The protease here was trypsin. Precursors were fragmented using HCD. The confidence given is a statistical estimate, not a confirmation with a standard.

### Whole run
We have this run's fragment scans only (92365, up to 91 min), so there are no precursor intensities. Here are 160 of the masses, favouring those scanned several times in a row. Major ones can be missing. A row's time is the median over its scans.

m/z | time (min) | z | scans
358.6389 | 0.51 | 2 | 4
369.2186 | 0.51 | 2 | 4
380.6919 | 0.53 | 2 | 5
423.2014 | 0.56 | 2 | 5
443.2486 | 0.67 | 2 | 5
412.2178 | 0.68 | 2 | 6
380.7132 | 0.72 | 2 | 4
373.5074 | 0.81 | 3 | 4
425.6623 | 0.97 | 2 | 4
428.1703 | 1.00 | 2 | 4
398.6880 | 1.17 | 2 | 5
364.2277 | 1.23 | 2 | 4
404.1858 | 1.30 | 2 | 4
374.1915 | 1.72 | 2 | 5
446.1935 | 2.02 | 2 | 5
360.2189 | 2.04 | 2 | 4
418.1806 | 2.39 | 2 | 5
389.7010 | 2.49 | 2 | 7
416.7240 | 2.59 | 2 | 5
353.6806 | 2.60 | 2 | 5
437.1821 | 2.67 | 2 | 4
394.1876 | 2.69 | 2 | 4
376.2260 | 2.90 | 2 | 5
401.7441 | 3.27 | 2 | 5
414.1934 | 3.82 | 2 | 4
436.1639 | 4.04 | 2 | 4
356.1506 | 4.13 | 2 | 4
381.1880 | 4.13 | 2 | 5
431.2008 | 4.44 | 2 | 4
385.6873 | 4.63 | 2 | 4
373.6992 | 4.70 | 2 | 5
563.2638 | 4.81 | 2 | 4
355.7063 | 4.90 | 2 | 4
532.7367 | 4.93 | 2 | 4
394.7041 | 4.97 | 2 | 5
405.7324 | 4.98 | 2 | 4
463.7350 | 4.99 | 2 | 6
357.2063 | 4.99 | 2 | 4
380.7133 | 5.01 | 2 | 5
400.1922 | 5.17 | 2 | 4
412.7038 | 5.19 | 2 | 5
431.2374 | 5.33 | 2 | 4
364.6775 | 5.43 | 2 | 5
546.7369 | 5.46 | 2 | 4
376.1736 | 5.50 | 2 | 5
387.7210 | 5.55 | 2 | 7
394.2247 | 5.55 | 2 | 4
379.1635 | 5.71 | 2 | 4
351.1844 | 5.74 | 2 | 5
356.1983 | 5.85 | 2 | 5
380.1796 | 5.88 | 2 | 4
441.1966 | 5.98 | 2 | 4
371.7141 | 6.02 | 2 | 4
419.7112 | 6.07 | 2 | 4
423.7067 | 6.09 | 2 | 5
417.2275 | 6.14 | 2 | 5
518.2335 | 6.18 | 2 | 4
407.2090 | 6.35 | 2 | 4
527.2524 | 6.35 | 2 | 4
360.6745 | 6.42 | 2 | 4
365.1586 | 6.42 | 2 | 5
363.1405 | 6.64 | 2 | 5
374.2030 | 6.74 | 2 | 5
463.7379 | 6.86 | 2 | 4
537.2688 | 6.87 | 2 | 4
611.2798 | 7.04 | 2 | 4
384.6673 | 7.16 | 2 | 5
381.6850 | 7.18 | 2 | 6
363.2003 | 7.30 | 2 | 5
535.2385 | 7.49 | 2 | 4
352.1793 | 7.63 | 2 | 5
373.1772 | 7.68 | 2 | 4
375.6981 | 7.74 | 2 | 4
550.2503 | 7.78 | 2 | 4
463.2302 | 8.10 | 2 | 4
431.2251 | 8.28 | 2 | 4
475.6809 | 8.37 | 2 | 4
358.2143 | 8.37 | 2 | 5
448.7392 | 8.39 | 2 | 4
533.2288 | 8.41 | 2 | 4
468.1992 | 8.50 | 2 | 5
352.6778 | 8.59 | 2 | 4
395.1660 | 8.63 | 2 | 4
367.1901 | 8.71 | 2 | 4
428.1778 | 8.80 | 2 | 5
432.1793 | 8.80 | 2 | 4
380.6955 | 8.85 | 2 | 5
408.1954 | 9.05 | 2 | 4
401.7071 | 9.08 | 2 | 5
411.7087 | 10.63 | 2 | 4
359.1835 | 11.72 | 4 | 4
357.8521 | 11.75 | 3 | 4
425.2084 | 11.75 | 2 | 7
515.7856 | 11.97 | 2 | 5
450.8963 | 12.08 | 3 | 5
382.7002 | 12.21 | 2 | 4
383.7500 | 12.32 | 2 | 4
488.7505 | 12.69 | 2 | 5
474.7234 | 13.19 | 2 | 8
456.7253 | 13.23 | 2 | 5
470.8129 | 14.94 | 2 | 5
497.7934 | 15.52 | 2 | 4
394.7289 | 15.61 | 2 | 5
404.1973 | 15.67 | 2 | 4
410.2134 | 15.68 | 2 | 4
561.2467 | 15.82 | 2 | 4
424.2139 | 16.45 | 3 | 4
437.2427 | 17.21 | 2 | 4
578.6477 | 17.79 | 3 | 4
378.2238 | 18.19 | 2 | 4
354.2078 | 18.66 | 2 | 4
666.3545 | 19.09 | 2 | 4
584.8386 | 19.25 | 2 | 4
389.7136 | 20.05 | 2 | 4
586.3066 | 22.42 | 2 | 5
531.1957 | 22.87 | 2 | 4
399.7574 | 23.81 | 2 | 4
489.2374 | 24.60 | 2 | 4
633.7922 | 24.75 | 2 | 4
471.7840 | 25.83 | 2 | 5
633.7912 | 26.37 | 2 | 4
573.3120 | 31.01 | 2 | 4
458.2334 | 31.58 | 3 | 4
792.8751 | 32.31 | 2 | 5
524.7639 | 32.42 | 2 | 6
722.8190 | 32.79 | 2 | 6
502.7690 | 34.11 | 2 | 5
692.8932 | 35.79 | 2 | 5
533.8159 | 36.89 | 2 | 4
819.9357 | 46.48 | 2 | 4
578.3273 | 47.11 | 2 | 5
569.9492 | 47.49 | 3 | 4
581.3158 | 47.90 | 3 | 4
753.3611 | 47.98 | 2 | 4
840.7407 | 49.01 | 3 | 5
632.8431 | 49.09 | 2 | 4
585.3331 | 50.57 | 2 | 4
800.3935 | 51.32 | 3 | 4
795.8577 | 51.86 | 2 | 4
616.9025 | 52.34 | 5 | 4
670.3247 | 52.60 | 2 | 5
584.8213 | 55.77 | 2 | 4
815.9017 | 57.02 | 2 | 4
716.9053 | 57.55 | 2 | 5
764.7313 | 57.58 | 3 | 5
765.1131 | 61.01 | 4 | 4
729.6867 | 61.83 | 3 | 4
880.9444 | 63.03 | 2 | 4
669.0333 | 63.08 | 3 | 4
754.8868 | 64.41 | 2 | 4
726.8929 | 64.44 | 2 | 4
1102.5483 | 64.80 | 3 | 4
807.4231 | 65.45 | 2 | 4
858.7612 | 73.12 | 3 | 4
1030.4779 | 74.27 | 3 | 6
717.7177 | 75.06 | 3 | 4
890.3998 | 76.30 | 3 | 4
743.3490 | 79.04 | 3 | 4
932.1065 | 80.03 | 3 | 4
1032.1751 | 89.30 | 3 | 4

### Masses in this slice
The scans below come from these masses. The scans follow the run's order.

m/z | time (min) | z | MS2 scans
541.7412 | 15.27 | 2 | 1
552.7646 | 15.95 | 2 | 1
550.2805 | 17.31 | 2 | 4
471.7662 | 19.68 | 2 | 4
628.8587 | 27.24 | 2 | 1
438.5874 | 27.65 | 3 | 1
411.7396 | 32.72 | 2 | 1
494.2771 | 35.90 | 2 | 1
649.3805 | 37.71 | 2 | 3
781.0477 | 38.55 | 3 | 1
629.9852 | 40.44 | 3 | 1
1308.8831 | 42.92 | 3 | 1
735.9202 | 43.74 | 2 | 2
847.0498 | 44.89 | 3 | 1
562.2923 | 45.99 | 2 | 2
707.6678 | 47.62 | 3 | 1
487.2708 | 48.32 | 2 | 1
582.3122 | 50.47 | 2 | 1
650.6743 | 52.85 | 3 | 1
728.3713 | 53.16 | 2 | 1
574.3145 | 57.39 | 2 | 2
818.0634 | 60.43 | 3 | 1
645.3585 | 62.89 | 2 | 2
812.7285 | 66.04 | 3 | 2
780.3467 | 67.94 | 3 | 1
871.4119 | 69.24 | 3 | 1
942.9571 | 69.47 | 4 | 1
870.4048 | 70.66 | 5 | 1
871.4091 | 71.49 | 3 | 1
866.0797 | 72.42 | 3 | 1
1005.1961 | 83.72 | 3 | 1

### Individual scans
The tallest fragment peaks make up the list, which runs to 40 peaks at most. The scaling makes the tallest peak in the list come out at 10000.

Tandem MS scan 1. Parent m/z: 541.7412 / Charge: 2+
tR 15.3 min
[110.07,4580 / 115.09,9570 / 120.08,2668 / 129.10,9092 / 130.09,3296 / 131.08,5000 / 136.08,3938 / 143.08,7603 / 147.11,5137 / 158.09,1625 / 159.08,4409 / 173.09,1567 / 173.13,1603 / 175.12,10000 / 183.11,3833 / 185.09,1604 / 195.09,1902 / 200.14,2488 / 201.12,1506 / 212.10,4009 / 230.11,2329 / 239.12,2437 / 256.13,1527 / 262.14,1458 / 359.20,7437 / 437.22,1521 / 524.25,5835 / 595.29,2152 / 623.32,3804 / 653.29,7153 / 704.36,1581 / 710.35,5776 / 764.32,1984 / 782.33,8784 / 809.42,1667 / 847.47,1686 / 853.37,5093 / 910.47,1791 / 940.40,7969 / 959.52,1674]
Fragment ions: y1 175.12, y3 437.22, y4 524.25, y5 653.29, y6 782.33, y7 853.37, y8 940.40, b2 143.08, b3 230.11, y1-NH3 158.09, y6-H2O 764.32, b3-H2O 212.10, a2 115.09, int. AS-CO 131.08, int. AS 159.08, immonium F 120.08
Plausible peptides:
* AASAEESFDR: very high

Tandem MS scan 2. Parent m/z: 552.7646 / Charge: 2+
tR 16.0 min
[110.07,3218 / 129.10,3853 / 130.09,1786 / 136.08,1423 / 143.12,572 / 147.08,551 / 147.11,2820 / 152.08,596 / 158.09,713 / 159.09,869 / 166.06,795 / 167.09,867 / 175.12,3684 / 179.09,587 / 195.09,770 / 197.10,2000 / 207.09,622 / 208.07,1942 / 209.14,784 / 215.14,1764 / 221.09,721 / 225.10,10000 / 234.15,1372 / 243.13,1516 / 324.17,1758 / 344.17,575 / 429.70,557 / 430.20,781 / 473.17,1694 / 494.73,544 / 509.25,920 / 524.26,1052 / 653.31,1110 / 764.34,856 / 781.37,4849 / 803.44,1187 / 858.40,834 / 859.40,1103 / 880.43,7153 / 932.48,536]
Fragment ions: y1 175.12, y3 524.26, y4 653.31, y5 781.37, y6 880.43, y7²⁺ 509.25, b2 225.10, b3 324.17, y1-NH3 158.09, y2-NH3 344.17, y5-NH3 764.34, b2-H2O 207.09, a2 197.10, immonium H 110.07, immonium Y 136.08, immonium W 159.09
Plausible peptides:
* SHVQEYWR: very high

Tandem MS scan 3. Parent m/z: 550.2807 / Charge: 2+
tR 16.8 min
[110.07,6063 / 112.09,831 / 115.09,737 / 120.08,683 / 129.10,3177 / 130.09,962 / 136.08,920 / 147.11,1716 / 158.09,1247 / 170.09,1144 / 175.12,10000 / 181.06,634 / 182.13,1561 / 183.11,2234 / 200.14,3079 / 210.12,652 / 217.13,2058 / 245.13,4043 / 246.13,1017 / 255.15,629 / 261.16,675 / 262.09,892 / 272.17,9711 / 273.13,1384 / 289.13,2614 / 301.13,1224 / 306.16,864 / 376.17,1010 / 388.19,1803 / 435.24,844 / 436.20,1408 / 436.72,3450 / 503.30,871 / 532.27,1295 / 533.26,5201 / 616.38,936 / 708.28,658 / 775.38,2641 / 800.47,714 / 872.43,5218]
Fragment ions: y1 175.12, y3 435.24, y6 775.38, y6²⁺ 388.19, y7 872.43, y7²⁺ 436.72, y1-NH3 158.09, b2-H2O 210.12, a2 200.14, immonium R-NH3 112.09, immonium Y 136.08
Plausible peptides:
* QVPPNEPYR: high

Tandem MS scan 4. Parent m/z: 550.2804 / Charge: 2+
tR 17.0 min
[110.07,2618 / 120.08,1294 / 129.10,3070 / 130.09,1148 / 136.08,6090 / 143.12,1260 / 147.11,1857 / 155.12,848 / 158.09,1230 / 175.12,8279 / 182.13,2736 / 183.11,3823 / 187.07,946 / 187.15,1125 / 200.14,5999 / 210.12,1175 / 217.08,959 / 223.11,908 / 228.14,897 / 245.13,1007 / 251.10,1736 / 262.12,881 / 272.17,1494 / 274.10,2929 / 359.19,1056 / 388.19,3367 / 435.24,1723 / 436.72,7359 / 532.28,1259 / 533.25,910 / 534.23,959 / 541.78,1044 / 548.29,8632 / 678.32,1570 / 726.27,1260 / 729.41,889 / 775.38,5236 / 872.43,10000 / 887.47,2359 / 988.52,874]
Same precursor as scan 3 and at about the same time. The peaks in common include scan 3's y1, y3, y6, y6²⁺, y7 and y7²⁺.
Fragment ions: y1 175.12, y3 435.24, y5 678.32, y6 775.38, y6²⁺ 388.19, y7 872.43, y7²⁺ 436.72, b2 228.14, y1-NH3 158.09, b2-H2O 210.12, a2 200.14, immonium Y 136.08
Plausible peptides:
* QVPPNEPYR: very high

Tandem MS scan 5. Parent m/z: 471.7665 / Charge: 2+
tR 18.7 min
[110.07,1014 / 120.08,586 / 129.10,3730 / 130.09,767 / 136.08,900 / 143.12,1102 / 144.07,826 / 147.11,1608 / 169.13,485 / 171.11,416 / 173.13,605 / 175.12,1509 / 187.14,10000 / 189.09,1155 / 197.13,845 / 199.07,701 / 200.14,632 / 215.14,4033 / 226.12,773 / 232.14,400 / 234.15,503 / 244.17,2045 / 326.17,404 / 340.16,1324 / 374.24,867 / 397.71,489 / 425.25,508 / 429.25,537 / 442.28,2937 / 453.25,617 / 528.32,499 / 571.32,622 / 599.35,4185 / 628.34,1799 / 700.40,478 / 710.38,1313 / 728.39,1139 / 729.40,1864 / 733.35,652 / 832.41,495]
Fragment ions: no assignments
Plausible peptides: no peptide assigned

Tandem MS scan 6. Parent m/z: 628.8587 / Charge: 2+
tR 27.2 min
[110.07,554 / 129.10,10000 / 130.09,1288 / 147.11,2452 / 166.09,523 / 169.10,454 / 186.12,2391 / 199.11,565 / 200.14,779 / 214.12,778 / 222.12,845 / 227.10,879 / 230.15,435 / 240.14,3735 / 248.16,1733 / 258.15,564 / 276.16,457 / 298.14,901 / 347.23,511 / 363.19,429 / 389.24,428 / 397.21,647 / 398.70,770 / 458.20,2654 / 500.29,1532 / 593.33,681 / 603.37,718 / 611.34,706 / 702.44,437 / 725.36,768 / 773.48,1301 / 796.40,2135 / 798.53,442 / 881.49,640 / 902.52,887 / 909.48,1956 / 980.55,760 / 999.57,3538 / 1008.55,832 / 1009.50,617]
Fragment ions: y1 147.11, y2 276.16, y3 389.24, y5 603.37, y6 702.44, y7 773.48, y8 902.52, y9 999.57, y9²⁺ 500.29, b2 258.15, y1-H2O 129.10, y1-NH3 130.09, b2-H2O 240.14, a2 230.15, int. PEA 298.14, int. PEAV 397.21, int. PEAVTL 611.34
Plausible peptides:
* EKPEAVTLLEK: very high

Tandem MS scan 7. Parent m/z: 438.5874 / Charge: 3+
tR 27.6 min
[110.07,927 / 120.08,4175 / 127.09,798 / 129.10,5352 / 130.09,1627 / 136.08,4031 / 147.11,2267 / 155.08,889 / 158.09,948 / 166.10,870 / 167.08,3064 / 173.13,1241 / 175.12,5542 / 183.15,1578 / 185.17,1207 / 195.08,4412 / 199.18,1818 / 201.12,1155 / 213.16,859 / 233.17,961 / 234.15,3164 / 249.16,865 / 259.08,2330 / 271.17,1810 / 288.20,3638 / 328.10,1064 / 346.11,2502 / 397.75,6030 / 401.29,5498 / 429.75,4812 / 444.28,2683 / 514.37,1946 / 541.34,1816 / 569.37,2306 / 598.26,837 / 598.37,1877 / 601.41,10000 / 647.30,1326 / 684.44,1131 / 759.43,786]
Fragment ions: y1 147.11, y2 234.15, y4 444.28, y5 541.34, y5²⁺ 271.17, b5 569.37, y1-H2O 129.10, y1-NH3 130.09
Plausible peptides:
* KVLLDM[+15.9949]GPPISK: high

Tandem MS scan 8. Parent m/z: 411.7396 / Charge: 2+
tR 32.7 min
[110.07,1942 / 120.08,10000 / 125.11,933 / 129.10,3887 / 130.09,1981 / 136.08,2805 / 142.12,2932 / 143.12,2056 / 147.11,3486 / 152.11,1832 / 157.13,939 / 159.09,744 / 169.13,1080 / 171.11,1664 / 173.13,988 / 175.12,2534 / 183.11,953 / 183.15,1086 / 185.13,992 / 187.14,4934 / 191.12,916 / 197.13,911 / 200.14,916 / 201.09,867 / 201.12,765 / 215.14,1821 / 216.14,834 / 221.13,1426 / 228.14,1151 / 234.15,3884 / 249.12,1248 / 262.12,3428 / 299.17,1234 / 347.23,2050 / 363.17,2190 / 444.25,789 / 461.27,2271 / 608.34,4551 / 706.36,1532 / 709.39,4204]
Fragment ions: y1 147.11, y2 234.15, y3 347.23, y4 461.27, y5 608.34, y6 709.39, b2 215.14, y1-H2O 129.10, y1-NH3 130.09, y2-H2O 216.14, y4-NH3 444.25, b2-H2O 197.13, a2 187.14, int. LS-CO 173.13, int. LS-H2O 183.11, int. NL-CO 200.14, int. LS 201.12, int. TF-CO 221.13, int. NL 228.14, int. TF 249.12, int. FN 262.12, int. TFN 363.17, immonium F 120.08
Plausible peptides:
* LTFNLSK: moderate
* LTFNISK: very low

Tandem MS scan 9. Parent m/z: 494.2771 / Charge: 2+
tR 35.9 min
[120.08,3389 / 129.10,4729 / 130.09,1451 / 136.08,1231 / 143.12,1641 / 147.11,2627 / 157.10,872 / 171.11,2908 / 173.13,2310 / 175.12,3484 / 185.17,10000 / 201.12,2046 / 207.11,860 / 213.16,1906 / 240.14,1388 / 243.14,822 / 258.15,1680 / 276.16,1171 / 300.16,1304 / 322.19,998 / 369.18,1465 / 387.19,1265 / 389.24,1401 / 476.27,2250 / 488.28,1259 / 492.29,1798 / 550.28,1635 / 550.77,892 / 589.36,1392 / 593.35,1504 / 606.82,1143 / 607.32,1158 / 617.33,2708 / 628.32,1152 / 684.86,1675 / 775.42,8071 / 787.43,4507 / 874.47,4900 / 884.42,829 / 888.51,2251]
Fragment ions: y1 175.12, y4 488.28, y5 617.33, y7 787.43, y8 874.47, b2 201.12, b3 258.15, b3-H2O 240.14, a2 173.13, int. GLE 300.16, int. SGLE 387.19
Plausible peptides:
* LSGLEEALR: very high
Probably mixed in: VLGEISLEK [z=2] - y1 147.11, b2 213.16, y2 276.16, y3 389.24, y4 476.27, y5 589.36, y7 775.42, y8 888.51

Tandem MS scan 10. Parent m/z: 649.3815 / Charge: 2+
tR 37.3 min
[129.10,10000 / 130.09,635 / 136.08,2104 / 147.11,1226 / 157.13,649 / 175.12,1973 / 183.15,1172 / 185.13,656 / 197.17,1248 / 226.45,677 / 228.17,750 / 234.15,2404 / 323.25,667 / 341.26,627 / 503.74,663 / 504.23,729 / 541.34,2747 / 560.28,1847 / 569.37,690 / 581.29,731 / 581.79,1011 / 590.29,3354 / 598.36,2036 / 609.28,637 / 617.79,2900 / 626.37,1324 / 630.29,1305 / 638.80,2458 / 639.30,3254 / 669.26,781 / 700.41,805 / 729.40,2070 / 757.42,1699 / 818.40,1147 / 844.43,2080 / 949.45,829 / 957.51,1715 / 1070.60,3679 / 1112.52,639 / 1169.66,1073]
Compared with scan 7, this peptide measures about 15.99 Da lighter. Shared peaks include scan 7's b5, y1, y2 and y5.
Fragment ions: y1 147.11, y2 234.15, y5 541.34, y6 598.36, y7 729.40, y8 844.43, y9 957.51, y10 1070.60, y11 1169.66, b2 228.17, b3 341.26, b5 569.37, b6 700.41, b7 757.42, y1-H2O 129.10, y1-NH3 130.09, b3-H2O 323.25
Plausible peptides:
* KVLLDMGPPISK: very high

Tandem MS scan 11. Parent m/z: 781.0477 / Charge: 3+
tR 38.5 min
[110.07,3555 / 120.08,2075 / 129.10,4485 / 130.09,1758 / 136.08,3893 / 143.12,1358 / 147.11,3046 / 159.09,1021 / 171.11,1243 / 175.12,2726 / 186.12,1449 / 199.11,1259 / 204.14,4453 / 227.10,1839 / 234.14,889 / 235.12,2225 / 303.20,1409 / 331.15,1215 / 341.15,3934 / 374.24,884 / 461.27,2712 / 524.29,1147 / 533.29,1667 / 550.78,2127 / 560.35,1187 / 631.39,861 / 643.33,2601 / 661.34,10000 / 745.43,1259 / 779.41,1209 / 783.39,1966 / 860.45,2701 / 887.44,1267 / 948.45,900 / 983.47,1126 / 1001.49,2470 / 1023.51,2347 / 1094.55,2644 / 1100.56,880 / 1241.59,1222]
Fragment ions: y1 147.11, y2 204.14, y3 303.20, y4 374.24, y5 461.27, y6 560.35, y7 631.39, y8 745.43, y9 860.45, y10 1023.51, y11 1094.55, y12 1241.59, b2 235.12, b5 533.29, b6 661.34, b8 887.44, b9 1001.49, b10 1100.56, b10²⁺ 550.78, y1-H2O 129.10, y1-NH3 130.09, y2-H2O 186.12, b3-H2O 331.15, b6-H2O 643.33, b9-H2O 983.47, int. AV-CO 143.12, int. AV 171.11, int. PE-CO 199.11, int. PE 227.10, int. PEN 341.15, int. PNALQ 524.29, immonium H 110.07, immonium Y 136.08
Plausible peptides:
* HPNALQPENVM[+15.9949]AYDNAVSAVGK: very high

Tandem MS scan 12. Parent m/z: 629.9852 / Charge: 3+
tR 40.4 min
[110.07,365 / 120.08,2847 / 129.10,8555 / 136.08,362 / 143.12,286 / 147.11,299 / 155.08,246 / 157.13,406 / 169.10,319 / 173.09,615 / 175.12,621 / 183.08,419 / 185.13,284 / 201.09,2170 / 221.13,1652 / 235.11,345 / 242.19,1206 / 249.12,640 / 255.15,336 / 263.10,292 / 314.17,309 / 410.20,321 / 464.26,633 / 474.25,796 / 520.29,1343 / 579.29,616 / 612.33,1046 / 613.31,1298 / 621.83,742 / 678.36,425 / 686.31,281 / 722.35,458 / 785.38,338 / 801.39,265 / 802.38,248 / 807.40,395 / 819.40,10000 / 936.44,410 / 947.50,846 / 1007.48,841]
Fragment ions: y1 147.11, y6 686.31, y7 785.38, b2 185.13, y1-H2O 129.10, a2 157.13, immonium H 110.07, immonium F 120.08
Plausible peptides:
* IATSGFAVENIVSEHGEK: low

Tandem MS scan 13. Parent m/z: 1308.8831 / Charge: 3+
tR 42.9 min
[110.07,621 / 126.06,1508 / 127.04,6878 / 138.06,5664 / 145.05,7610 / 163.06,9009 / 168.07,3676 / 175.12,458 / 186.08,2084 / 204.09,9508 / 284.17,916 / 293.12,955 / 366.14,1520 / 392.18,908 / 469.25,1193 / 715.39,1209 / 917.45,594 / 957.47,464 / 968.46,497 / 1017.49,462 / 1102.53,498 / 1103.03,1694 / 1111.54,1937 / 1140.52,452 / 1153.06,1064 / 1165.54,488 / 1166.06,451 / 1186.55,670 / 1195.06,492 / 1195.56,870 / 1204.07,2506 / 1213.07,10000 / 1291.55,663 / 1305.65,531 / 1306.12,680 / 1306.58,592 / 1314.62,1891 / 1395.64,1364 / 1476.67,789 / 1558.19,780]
Fragment ions: y2 284.17, b2 293.12, b3 392.18, b8 957.47, b10-H2O 1140.52, ox HexNAc fragment 138.06, ox HexNAc-2H2O 168.07, ox HexNAc-H2O 186.08, ox HexNAc 204.09, ox HexHexNAc 366.14, Y0²⁺ 1111.54, Y1²⁺ 1213.07, Y2²⁺ 1314.62, Y3²⁺ 1395.64, Y4²⁺ 1476.67, immonium H 110.07
Plausible peptides:
* EYVVTLDHSNFSDFVGKHK, glycosylated (about 1703 Da of glycan, composition uncertain): high

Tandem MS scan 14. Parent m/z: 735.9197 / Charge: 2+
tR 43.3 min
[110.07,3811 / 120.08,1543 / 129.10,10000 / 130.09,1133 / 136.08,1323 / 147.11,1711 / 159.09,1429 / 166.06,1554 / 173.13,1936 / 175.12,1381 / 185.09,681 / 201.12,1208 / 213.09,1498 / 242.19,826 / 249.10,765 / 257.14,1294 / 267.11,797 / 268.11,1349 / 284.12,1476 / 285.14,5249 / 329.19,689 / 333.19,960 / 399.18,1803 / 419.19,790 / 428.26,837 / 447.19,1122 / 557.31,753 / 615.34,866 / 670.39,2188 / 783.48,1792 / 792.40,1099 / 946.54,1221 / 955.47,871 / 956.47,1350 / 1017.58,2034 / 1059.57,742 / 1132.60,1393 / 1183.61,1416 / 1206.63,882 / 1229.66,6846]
Fragment ions: y1 175.12, y3 329.19, y4 428.26, y5 557.31, y6 670.39, y7 783.48, y8 946.54, y9 1017.58, y10 1132.60, y11 1229.66, y11²⁺ 615.34, b2 242.19, int. PDA 284.12, int. PDAY 447.19, immonium Y 136.08
Plausible peptides:
* KIPDAYIIEVGPR: very high

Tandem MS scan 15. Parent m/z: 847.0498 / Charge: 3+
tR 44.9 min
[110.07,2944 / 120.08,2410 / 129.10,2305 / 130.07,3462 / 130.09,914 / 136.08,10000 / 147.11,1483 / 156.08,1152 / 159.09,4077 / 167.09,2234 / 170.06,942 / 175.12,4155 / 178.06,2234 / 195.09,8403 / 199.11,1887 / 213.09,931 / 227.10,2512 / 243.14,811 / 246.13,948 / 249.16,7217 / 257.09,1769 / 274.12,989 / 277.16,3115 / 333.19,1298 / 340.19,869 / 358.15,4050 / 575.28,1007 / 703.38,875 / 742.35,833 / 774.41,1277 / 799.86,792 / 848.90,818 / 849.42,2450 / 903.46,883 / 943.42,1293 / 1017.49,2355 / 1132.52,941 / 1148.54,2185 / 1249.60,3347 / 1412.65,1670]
Fragment ions: y1 175.12, y5 575.28, y6 703.38, y7 774.41, y8 903.46, y9 1017.49, y10 1148.54, y11 1249.60, y12 1412.65, y13²⁺ 742.35, y14²⁺ 799.86, y17²⁺ 943.42, b2 277.16, a2 249.16, int. LE 243.14, immonium F 120.08, immonium Y 136.08
Plausible peptides:
* YLETFSAEDAYTMNEAKEEAAR: very high

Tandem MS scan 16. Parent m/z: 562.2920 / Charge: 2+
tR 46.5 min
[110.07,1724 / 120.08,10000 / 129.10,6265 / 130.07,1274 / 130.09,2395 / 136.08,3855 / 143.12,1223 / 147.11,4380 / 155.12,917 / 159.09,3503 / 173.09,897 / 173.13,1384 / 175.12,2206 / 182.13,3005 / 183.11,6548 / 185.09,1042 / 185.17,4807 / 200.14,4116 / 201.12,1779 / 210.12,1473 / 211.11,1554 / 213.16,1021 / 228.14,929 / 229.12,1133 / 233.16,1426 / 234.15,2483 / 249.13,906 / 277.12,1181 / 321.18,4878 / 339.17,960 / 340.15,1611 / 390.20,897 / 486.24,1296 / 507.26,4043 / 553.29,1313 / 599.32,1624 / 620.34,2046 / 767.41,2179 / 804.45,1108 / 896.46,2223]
Fragment ions: y1 147.11, y2 234.15, y3 321.18, y4 507.26, y5 620.34, y6 767.41, y7 896.46, b2 228.14, y1-H2O 129.10, y1-NH3 130.09, b2-H2O 210.12, b2-NH3 211.11, b3-H2O 339.17, b3-NH3 340.15, b4-H2O 486.24, b5-H2O 599.32, a2 200.14, p-H2O²⁺ 553.29, int. VE-CO 201.12, int. VE 229.12, int. EF-CO 249.13, int. EF 277.12, int. EFL 390.20, immonium F 120.08, immonium W 159.09
Plausible peptides:
* QVEFLWSSK: very high

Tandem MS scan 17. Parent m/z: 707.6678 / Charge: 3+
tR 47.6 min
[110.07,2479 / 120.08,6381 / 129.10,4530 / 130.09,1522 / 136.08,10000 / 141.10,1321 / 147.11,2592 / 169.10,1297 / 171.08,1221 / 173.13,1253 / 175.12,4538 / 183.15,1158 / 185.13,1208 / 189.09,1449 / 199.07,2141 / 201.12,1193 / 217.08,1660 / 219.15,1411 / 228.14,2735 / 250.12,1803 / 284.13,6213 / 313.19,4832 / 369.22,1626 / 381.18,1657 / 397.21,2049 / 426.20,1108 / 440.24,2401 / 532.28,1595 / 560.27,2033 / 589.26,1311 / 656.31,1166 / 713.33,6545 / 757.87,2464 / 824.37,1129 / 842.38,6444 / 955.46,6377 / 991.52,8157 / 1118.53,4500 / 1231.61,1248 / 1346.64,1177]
Fragment ions: y1 175.12, y3 440.24, y5 656.31, y6 713.33, y7 842.38, y8 955.46, y9 1118.53, y10 1231.61, y11 1346.64, y13²⁺ 757.87, b2 217.08, y7-H2O 824.37, b2-H2O 199.07, b4-H2O 426.20, b5-H2O 589.26, a2 189.09, int. PA-CO 141.10, int. PA 169.10, int. SL-CO 173.13, int. SL 201.12, int. LN 228.14, int. PAD 284.13, int. PADLY 560.27, immonium H 110.07, immonium Y 136.08
Plausible peptides:
* ESLNYPADLYLEGTDQHR: very high

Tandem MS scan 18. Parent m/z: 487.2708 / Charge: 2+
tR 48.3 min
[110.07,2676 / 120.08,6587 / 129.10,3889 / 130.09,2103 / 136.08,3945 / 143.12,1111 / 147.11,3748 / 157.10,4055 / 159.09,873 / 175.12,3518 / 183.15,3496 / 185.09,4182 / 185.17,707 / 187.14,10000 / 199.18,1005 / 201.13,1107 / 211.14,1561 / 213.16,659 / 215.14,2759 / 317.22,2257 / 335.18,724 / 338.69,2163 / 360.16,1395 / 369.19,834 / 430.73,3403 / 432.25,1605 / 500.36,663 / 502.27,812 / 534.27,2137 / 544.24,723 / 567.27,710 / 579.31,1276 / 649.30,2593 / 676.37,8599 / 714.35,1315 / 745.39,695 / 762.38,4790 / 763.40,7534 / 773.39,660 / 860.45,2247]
Fragment ions: y1 147.11, y3 317.22, y4 432.25, y5 579.31, y6 676.37, y6²⁺ 338.69, y7 763.40, y8 860.45, y8²⁺ 430.73, b2 211.14, b7 714.35, y1-H2O 129.10, y1-NH3 130.09, y7-H2O 745.39, a2 183.15, int. PS-CO 157.10, int. PS 185.09, int. PFD 360.16, int. PSPFD 544.24, immonium F 120.08
Plausible peptides:
* LPSPFDGLK: very high

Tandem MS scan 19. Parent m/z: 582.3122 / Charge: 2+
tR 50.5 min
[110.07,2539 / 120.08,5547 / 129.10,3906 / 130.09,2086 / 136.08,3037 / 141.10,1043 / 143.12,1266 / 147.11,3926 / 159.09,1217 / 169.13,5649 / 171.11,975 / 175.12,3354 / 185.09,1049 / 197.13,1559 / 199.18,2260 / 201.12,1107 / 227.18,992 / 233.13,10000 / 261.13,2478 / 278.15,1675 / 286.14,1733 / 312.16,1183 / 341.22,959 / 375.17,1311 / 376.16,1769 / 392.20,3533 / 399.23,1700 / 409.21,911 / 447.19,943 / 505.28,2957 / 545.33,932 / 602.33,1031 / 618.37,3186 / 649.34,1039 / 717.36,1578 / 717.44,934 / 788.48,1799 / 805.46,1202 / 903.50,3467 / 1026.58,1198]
Fragment ions: y1 147.11, y2 278.15, y3 392.20, y4 505.28, y5 618.37, y7 788.48, y8 903.50, b2 261.13, b3 376.16, b4 447.19, y1-H2O 129.10, y1-NH3 130.09, y3-NH3 375.17, b2-CH4SO 197.13, b3-CH4SO 312.16, a2 233.13, int. AV-CO 143.12, int. AV 171.11, int. LL-CO 199.18, int. LL 227.18, int. DAV 286.14, int. LLN 341.22, int. LDAV 399.23
Plausible peptides:
* M[+15.9949]LDAVLLNMK: very high

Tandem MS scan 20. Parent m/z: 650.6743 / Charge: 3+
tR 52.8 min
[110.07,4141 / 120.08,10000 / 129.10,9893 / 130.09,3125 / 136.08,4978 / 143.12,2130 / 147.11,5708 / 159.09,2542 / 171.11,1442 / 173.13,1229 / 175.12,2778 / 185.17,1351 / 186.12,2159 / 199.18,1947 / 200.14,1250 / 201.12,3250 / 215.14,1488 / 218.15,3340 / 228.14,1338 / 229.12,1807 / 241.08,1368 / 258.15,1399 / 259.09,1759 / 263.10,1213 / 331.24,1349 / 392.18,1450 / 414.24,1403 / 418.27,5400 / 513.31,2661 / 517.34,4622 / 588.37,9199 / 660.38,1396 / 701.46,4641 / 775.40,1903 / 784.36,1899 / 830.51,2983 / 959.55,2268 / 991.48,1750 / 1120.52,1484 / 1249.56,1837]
Fragment ions: y1 147.11, y2 218.15, y3 331.24, y4 418.27, y5 517.34, y6 588.37, y7 701.46, y8 830.51, y9 959.55, b2 186.12, b4 414.24, b5 513.31, b6 660.38, b7 775.40, b9 991.48, b10 1120.52, b11 1249.56, y1-H2O 129.10, y1-NH3 130.09, y2-H2O 200.14, y2-NH3 201.12, int. AV-CO 143.12, int. AV 171.11, int. VE 229.12, int. EE-H2O 241.08, int. AVS 258.15, int. EE 259.09, int. FD 263.10, immonium F 120.08
Plausible peptides:
* GKVEVFDSEEELAVSLAK: very high

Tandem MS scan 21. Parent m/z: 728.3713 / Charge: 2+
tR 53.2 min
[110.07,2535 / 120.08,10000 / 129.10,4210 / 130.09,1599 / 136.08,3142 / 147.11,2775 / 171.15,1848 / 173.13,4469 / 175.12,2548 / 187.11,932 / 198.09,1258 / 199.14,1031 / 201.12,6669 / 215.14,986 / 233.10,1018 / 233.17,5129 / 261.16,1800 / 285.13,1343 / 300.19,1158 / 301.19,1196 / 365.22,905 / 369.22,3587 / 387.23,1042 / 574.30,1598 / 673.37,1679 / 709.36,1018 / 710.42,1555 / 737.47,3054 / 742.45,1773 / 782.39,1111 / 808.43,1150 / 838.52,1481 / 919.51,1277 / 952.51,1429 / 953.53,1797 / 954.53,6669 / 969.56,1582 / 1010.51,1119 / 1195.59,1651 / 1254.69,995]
Fragment ions: y1 147.11, y6 782.39, y8 952.51, y10 1195.59, b2 261.16, y1-H2O 129.10, y1-NH3 130.09, a2 233.17, immonium F 120.08, immonium Y 136.08
Plausible peptides:
* FIDQGLTEELYK: high

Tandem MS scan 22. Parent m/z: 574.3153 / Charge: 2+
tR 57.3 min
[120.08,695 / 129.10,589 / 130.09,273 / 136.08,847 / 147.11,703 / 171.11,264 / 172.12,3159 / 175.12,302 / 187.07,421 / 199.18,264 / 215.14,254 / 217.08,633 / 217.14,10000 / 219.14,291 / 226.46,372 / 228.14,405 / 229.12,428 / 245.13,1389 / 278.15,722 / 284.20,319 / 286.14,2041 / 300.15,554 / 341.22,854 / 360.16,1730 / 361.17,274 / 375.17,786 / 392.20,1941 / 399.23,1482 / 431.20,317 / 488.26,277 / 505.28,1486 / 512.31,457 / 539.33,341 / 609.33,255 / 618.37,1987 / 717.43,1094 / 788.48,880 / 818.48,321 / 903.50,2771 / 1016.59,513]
Compared with scan 19, this peptide measures about 15.99 Da lighter. Recurring here: that scan's y1, y2, y3, y4, y5, y7 and y8. Moved by the same mass: scan 19's b2 to 245.13, b3 to 360.16, b4 to 431.20.
Fragment ions: y1 147.11, y2 278.15, y3 392.20, y4 505.28, y5 618.37, y6 717.43, y7 788.48, y8 903.50, y9 1016.59, b2 245.13, b3 360.16, b4 431.20, y1-H2O 129.10, y1-NH3 130.09, y3-NH3 375.17, y4-NH3 488.26, a2 217.14, int. AV 171.11, int. DA 187.07, int. LN 228.14, int. LD 229.12, int. AVL 284.20, int. DAV 286.14, int. LDA 300.15, int. LLN 341.22, int. LDAV 399.23
Plausible peptides:
* MLDAVLLNMK: very high

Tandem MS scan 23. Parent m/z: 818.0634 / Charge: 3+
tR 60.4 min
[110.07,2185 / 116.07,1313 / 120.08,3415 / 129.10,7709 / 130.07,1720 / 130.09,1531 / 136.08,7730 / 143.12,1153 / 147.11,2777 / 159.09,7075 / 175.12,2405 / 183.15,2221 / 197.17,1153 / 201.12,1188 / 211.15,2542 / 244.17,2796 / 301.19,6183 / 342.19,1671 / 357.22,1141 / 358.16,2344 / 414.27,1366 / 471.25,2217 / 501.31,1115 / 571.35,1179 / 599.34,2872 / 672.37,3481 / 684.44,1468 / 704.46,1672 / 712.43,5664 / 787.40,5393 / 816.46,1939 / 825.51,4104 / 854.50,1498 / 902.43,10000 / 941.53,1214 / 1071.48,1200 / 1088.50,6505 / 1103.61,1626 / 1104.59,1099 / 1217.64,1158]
Fragment ions: y1 147.11, y2 244.17, y3 301.19, y4 414.27, y5 501.31, y7 672.37, y8 787.40, y9 902.43, y10 1088.50, b3 357.22, b5 599.34, b6 712.43, b7 825.51, b9 1103.61, b10 1217.64, y1-H2O 129.10, y1-NH3 130.09, y10-NH3 1071.48, a5 571.35, a6 684.44, int. SL 201.12, int. LDE 358.16, int. LDEL 471.25, immonium Y 136.08, immonium W 159.09
Plausible peptides:
* KLDELILYDNM[+15.9949]WDDGNSLGPK: very high

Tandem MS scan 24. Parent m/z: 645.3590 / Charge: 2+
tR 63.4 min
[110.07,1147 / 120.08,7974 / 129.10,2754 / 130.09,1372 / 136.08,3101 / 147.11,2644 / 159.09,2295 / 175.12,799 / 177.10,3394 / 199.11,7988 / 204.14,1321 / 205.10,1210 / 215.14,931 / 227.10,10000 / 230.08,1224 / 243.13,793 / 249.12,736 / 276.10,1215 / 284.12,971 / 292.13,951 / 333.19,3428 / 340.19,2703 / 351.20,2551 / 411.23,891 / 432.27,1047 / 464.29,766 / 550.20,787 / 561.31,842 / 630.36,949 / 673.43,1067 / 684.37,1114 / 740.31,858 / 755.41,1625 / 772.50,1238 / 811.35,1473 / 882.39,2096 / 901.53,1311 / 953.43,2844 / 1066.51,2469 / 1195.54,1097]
Fragment ions: y1 147.11, y6 673.43, y7 772.50, y8 901.53, b3 276.10, y1-H2O 129.10, y1-NH3 130.09
Plausible peptides:
* SGMLEVLAQTIK: high

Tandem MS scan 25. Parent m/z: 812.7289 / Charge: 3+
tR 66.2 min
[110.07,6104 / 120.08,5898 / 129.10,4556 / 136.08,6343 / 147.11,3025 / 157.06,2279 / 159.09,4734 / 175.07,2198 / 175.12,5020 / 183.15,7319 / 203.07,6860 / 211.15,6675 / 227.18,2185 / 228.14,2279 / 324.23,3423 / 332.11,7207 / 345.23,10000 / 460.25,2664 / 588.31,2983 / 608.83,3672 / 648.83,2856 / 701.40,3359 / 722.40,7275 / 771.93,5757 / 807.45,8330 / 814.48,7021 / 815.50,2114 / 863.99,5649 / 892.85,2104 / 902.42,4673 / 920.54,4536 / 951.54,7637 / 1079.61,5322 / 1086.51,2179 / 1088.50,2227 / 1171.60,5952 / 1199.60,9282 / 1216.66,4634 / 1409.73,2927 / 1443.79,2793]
Against scan 23, this peptide measures about 16.00 Da lighter. Recurring here: that scan's y1, y9 and y10.
Fragment ions: y1 147.11, y9 902.42, y10 1088.50, y1-H2O 129.10, immonium Y 136.08, immonium W 159.09
Plausible peptides:
* KLDELILYDNMWDDGNSLGPK: low

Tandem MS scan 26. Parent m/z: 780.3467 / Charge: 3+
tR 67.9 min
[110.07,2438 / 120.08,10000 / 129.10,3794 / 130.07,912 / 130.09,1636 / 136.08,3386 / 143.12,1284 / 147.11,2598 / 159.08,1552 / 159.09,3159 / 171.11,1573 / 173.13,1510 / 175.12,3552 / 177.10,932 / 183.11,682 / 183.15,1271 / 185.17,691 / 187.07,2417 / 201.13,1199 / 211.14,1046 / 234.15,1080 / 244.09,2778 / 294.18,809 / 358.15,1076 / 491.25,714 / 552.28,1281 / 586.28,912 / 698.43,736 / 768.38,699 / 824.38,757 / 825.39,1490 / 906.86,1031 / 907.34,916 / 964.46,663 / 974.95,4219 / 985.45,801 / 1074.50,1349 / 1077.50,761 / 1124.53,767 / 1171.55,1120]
Fragment ions: y1 175.12, y4 552.28, y8 985.45, y13²⁺ 825.39, y16²⁺ 974.95, b2 187.07, b3 244.09, a2 159.08, immonium F 120.08, immonium Y 136.08
Plausible peptides:
* DAGFPSDDRFFVFNGDYVDR: high

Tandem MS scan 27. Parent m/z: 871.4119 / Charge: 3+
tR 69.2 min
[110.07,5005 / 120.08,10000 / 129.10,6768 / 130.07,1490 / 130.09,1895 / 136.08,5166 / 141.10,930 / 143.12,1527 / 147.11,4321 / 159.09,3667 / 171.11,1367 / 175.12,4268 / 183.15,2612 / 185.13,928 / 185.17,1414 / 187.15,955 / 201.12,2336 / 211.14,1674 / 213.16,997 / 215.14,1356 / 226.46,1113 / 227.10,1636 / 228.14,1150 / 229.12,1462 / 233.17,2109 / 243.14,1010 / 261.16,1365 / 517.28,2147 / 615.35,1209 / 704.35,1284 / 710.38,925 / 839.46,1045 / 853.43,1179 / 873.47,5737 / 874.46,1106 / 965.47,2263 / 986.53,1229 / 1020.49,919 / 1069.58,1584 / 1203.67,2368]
Fragment ions: y1 147.11, y4 517.28, y8 1020.49, b5 704.35, b7 965.47, y1-H2O 129.10, y1-NH3 130.09, immonium F 120.08, immonium W 159.09
Plausible peptides:
* RWVDFFNPESQSVEW[+15.9949]ATPWSK: very low

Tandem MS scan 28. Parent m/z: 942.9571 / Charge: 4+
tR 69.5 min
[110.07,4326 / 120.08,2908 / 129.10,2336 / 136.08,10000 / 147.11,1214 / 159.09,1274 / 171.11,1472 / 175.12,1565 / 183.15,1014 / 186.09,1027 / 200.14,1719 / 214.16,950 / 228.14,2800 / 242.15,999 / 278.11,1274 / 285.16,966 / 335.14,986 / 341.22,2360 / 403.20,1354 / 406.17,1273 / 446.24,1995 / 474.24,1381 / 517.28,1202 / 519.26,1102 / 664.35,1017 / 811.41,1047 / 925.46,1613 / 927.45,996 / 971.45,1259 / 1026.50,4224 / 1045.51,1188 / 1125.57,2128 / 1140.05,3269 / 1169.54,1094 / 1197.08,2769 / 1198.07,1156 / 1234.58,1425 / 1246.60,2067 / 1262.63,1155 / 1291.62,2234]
Fragment ions: y1 175.12, y4 446.24, y5 517.28, y6 664.35, y7 811.41, y8 925.46, y9 1026.50, y10 1125.57, y11 1262.63, y20²⁺ 1169.54, b2 171.11, b5 519.26, int. NA 186.09, int. VQ-CO 200.14, int. QI-CO 214.16, int. VQ 228.14, int. QI 242.15, int. YN 278.11, int. NAV 285.16, int. GYN 335.14, int. VQI 341.22, int. FAPS 403.20, int. GYNA 406.17, immonium H 110.07, immonium F 120.08, immonium Y 136.08
Plausible peptides:
* LGYNAVQIMAIQEHSYYASFGYHVTNFFAPSSR: high

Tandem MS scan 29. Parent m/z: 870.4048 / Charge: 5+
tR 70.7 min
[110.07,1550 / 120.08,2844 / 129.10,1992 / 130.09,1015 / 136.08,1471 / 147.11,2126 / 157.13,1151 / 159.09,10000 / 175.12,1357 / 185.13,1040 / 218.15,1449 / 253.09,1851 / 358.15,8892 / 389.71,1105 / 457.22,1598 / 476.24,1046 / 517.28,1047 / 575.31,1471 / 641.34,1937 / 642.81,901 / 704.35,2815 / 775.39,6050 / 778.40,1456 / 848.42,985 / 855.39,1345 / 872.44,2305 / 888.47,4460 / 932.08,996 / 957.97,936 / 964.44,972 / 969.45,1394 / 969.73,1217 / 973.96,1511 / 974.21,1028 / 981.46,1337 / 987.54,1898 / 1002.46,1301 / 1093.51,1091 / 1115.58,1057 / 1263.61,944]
Fragment ions: no assignments
Plausible peptides: not identified

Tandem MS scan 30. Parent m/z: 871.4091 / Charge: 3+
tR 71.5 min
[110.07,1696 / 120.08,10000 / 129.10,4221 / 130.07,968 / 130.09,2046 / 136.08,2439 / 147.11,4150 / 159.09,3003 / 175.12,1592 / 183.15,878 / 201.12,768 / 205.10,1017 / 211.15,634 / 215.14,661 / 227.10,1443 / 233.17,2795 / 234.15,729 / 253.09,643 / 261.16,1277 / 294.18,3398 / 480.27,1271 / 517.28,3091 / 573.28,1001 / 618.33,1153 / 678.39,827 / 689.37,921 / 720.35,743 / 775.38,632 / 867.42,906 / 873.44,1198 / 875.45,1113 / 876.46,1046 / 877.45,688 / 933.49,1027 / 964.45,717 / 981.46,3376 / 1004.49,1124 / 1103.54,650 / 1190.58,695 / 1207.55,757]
Fragment ions: y1 147.11, y2 234.15, y4 517.28, y5 618.33, y6 689.37, y7 875.45, y8 1004.49, y10 1190.58, b4 573.28, b5 720.35, b6 867.42, b7 981.46, b9 1207.55, y1-H2O 129.10, y1-NH3 130.09, b7-NH3 964.45, int. PE 227.10, immonium F 120.08, immonium W 159.09
Plausible peptides:
* RW[+15.9949]VDFFNPESQSVEWATPWSK: moderate

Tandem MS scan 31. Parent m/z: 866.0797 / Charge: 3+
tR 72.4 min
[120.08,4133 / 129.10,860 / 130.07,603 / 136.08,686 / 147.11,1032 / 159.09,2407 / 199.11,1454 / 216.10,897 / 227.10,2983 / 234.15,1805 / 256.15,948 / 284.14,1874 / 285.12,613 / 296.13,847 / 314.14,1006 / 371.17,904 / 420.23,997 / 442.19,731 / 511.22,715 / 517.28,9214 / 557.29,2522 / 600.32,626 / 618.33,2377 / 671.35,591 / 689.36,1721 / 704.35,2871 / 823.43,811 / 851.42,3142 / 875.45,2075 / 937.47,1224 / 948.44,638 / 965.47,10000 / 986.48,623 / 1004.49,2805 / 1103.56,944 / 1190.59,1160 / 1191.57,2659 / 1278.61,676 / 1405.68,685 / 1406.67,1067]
Fragment ions: y1 147.11, y2 234.15, y3 420.23, y4 517.28, y5 618.33, y6 689.36, y7 875.45, y8 1004.49, y9 1103.56, y10 1190.59, y12 1405.68, b4 557.29, b5 704.35, b6 851.42, b7 965.47, b9 1191.57, b10 1278.61, y1-H2O 129.10, y5-H2O 600.32, y6-H2O 671.35, y8-H2O 986.48, b7-NH3 948.44, a6 823.43, a7 937.47, int. TP 199.11, int. SQ 216.10, int. PE 227.10, int. PW-CO 256.15, int. PW 284.14, int. PES-H2O 296.13, int. PES 314.14, int. PWS 371.17, int. PESQ 442.19, immonium F 120.08, immonium W 159.09
Plausible peptides:
* RWVDFFNPESQSVEWATPWSK: very high

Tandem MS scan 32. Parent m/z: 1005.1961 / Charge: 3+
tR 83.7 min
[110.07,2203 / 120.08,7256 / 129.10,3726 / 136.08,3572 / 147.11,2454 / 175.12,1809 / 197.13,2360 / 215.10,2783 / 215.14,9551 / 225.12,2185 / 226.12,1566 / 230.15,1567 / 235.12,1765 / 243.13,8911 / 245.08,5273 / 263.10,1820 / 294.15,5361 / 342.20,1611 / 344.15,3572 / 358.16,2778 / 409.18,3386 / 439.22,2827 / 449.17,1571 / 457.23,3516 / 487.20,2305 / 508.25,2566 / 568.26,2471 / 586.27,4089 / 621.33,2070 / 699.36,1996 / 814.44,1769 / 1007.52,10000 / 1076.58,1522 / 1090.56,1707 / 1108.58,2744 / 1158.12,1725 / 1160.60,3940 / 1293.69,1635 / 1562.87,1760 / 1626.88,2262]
Fragment ions: y1 147.11, y2 294.15, y3 409.18, y4 508.25, y5 621.33, y11 1293.69, y14 1626.88, y20²⁺ 1108.58, y21²⁺ 1158.12, b2 243.13, b3 342.20, b4 457.23, b5 586.27, b6 699.36, y1-H2O 129.10, y2-CH4SO 230.15, y14-CH4SO 1562.87, y20-CH4SO²⁺ 1076.58, b2-H2O 225.12, b4-H2O 439.22, b5-H2O 568.26, a2 215.14, int. VD 215.10, int. QP 226.12, int. PH 235.12, int. DE 245.08, int. VDE 344.15, int. DEI 358.16, immonium H 110.07, immonium F 120.08
Plausible peptides:
* ELVDEIVSSSSIQPHVANFLNILVDM[+15.9949]K: high

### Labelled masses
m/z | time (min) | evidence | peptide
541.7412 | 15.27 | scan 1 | AASAEESFDR
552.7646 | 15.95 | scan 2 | SHVQEYWR
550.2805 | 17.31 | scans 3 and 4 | QVPPNEPYR
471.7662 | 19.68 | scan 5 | no label
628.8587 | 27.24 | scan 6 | EKPEAVTLLEK
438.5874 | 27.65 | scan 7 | KVLLDM[+15.9949]GPPISK
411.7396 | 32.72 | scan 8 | LTFNLSK (I or L uncertain)
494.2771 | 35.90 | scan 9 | LSGLEEALR
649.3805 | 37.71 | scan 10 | KVLLDMGPPISK
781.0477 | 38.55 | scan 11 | HPNALQPENVM[+15.9949]AYDNAVSAVGK
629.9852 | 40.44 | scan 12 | IATSGFAVENIVSEHGEK (uncertain)
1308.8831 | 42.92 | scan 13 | EYVVTLDHSNFSDFVGKHK plus an N-glycan near 1703 Da; its composition is open
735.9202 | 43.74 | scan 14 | KIPDAYIIEVGPR
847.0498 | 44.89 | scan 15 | YLETFSAEDAYTMNEAKEEAAR
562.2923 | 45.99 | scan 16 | QVEFLWSSK
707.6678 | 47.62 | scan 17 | ESLNYPADLYLEGTDQHR
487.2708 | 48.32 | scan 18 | LPSPFDGLK
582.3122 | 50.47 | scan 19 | M[+15.9949]LDAVLLNMK
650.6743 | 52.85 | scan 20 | GKVEVFDSEEELAVSLAK
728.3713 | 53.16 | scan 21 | FIDQGLTEELYK
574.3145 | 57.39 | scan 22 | MLDAVLLNMK
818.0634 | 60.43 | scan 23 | KLDELILYDNM[+15.9949]WDDGNSLGPK
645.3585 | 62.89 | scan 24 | SGMLEVLAQTIK
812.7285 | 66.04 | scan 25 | KLDELILYDNMWDDGNSLGPK (uncertain)
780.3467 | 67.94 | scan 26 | DAGFPSDDRFFVFNGDYVDR
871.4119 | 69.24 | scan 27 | RWVDFFNPESQSVEW[+15.9949]ATPWSK (only a guess)
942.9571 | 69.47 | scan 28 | LGYNAVQIMAIQEHSYYASFGYHVTNFFAPSSR
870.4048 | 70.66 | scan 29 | no label
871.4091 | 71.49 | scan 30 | RW[+15.9949]VDFFNPESQSVEWATPWSK (uncertain)
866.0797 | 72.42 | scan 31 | RWVDFFNPESQSVEWATPWSK
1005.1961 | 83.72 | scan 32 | ELVDEIVSSSSIQPHVANFLNILVDM[+15.9949]K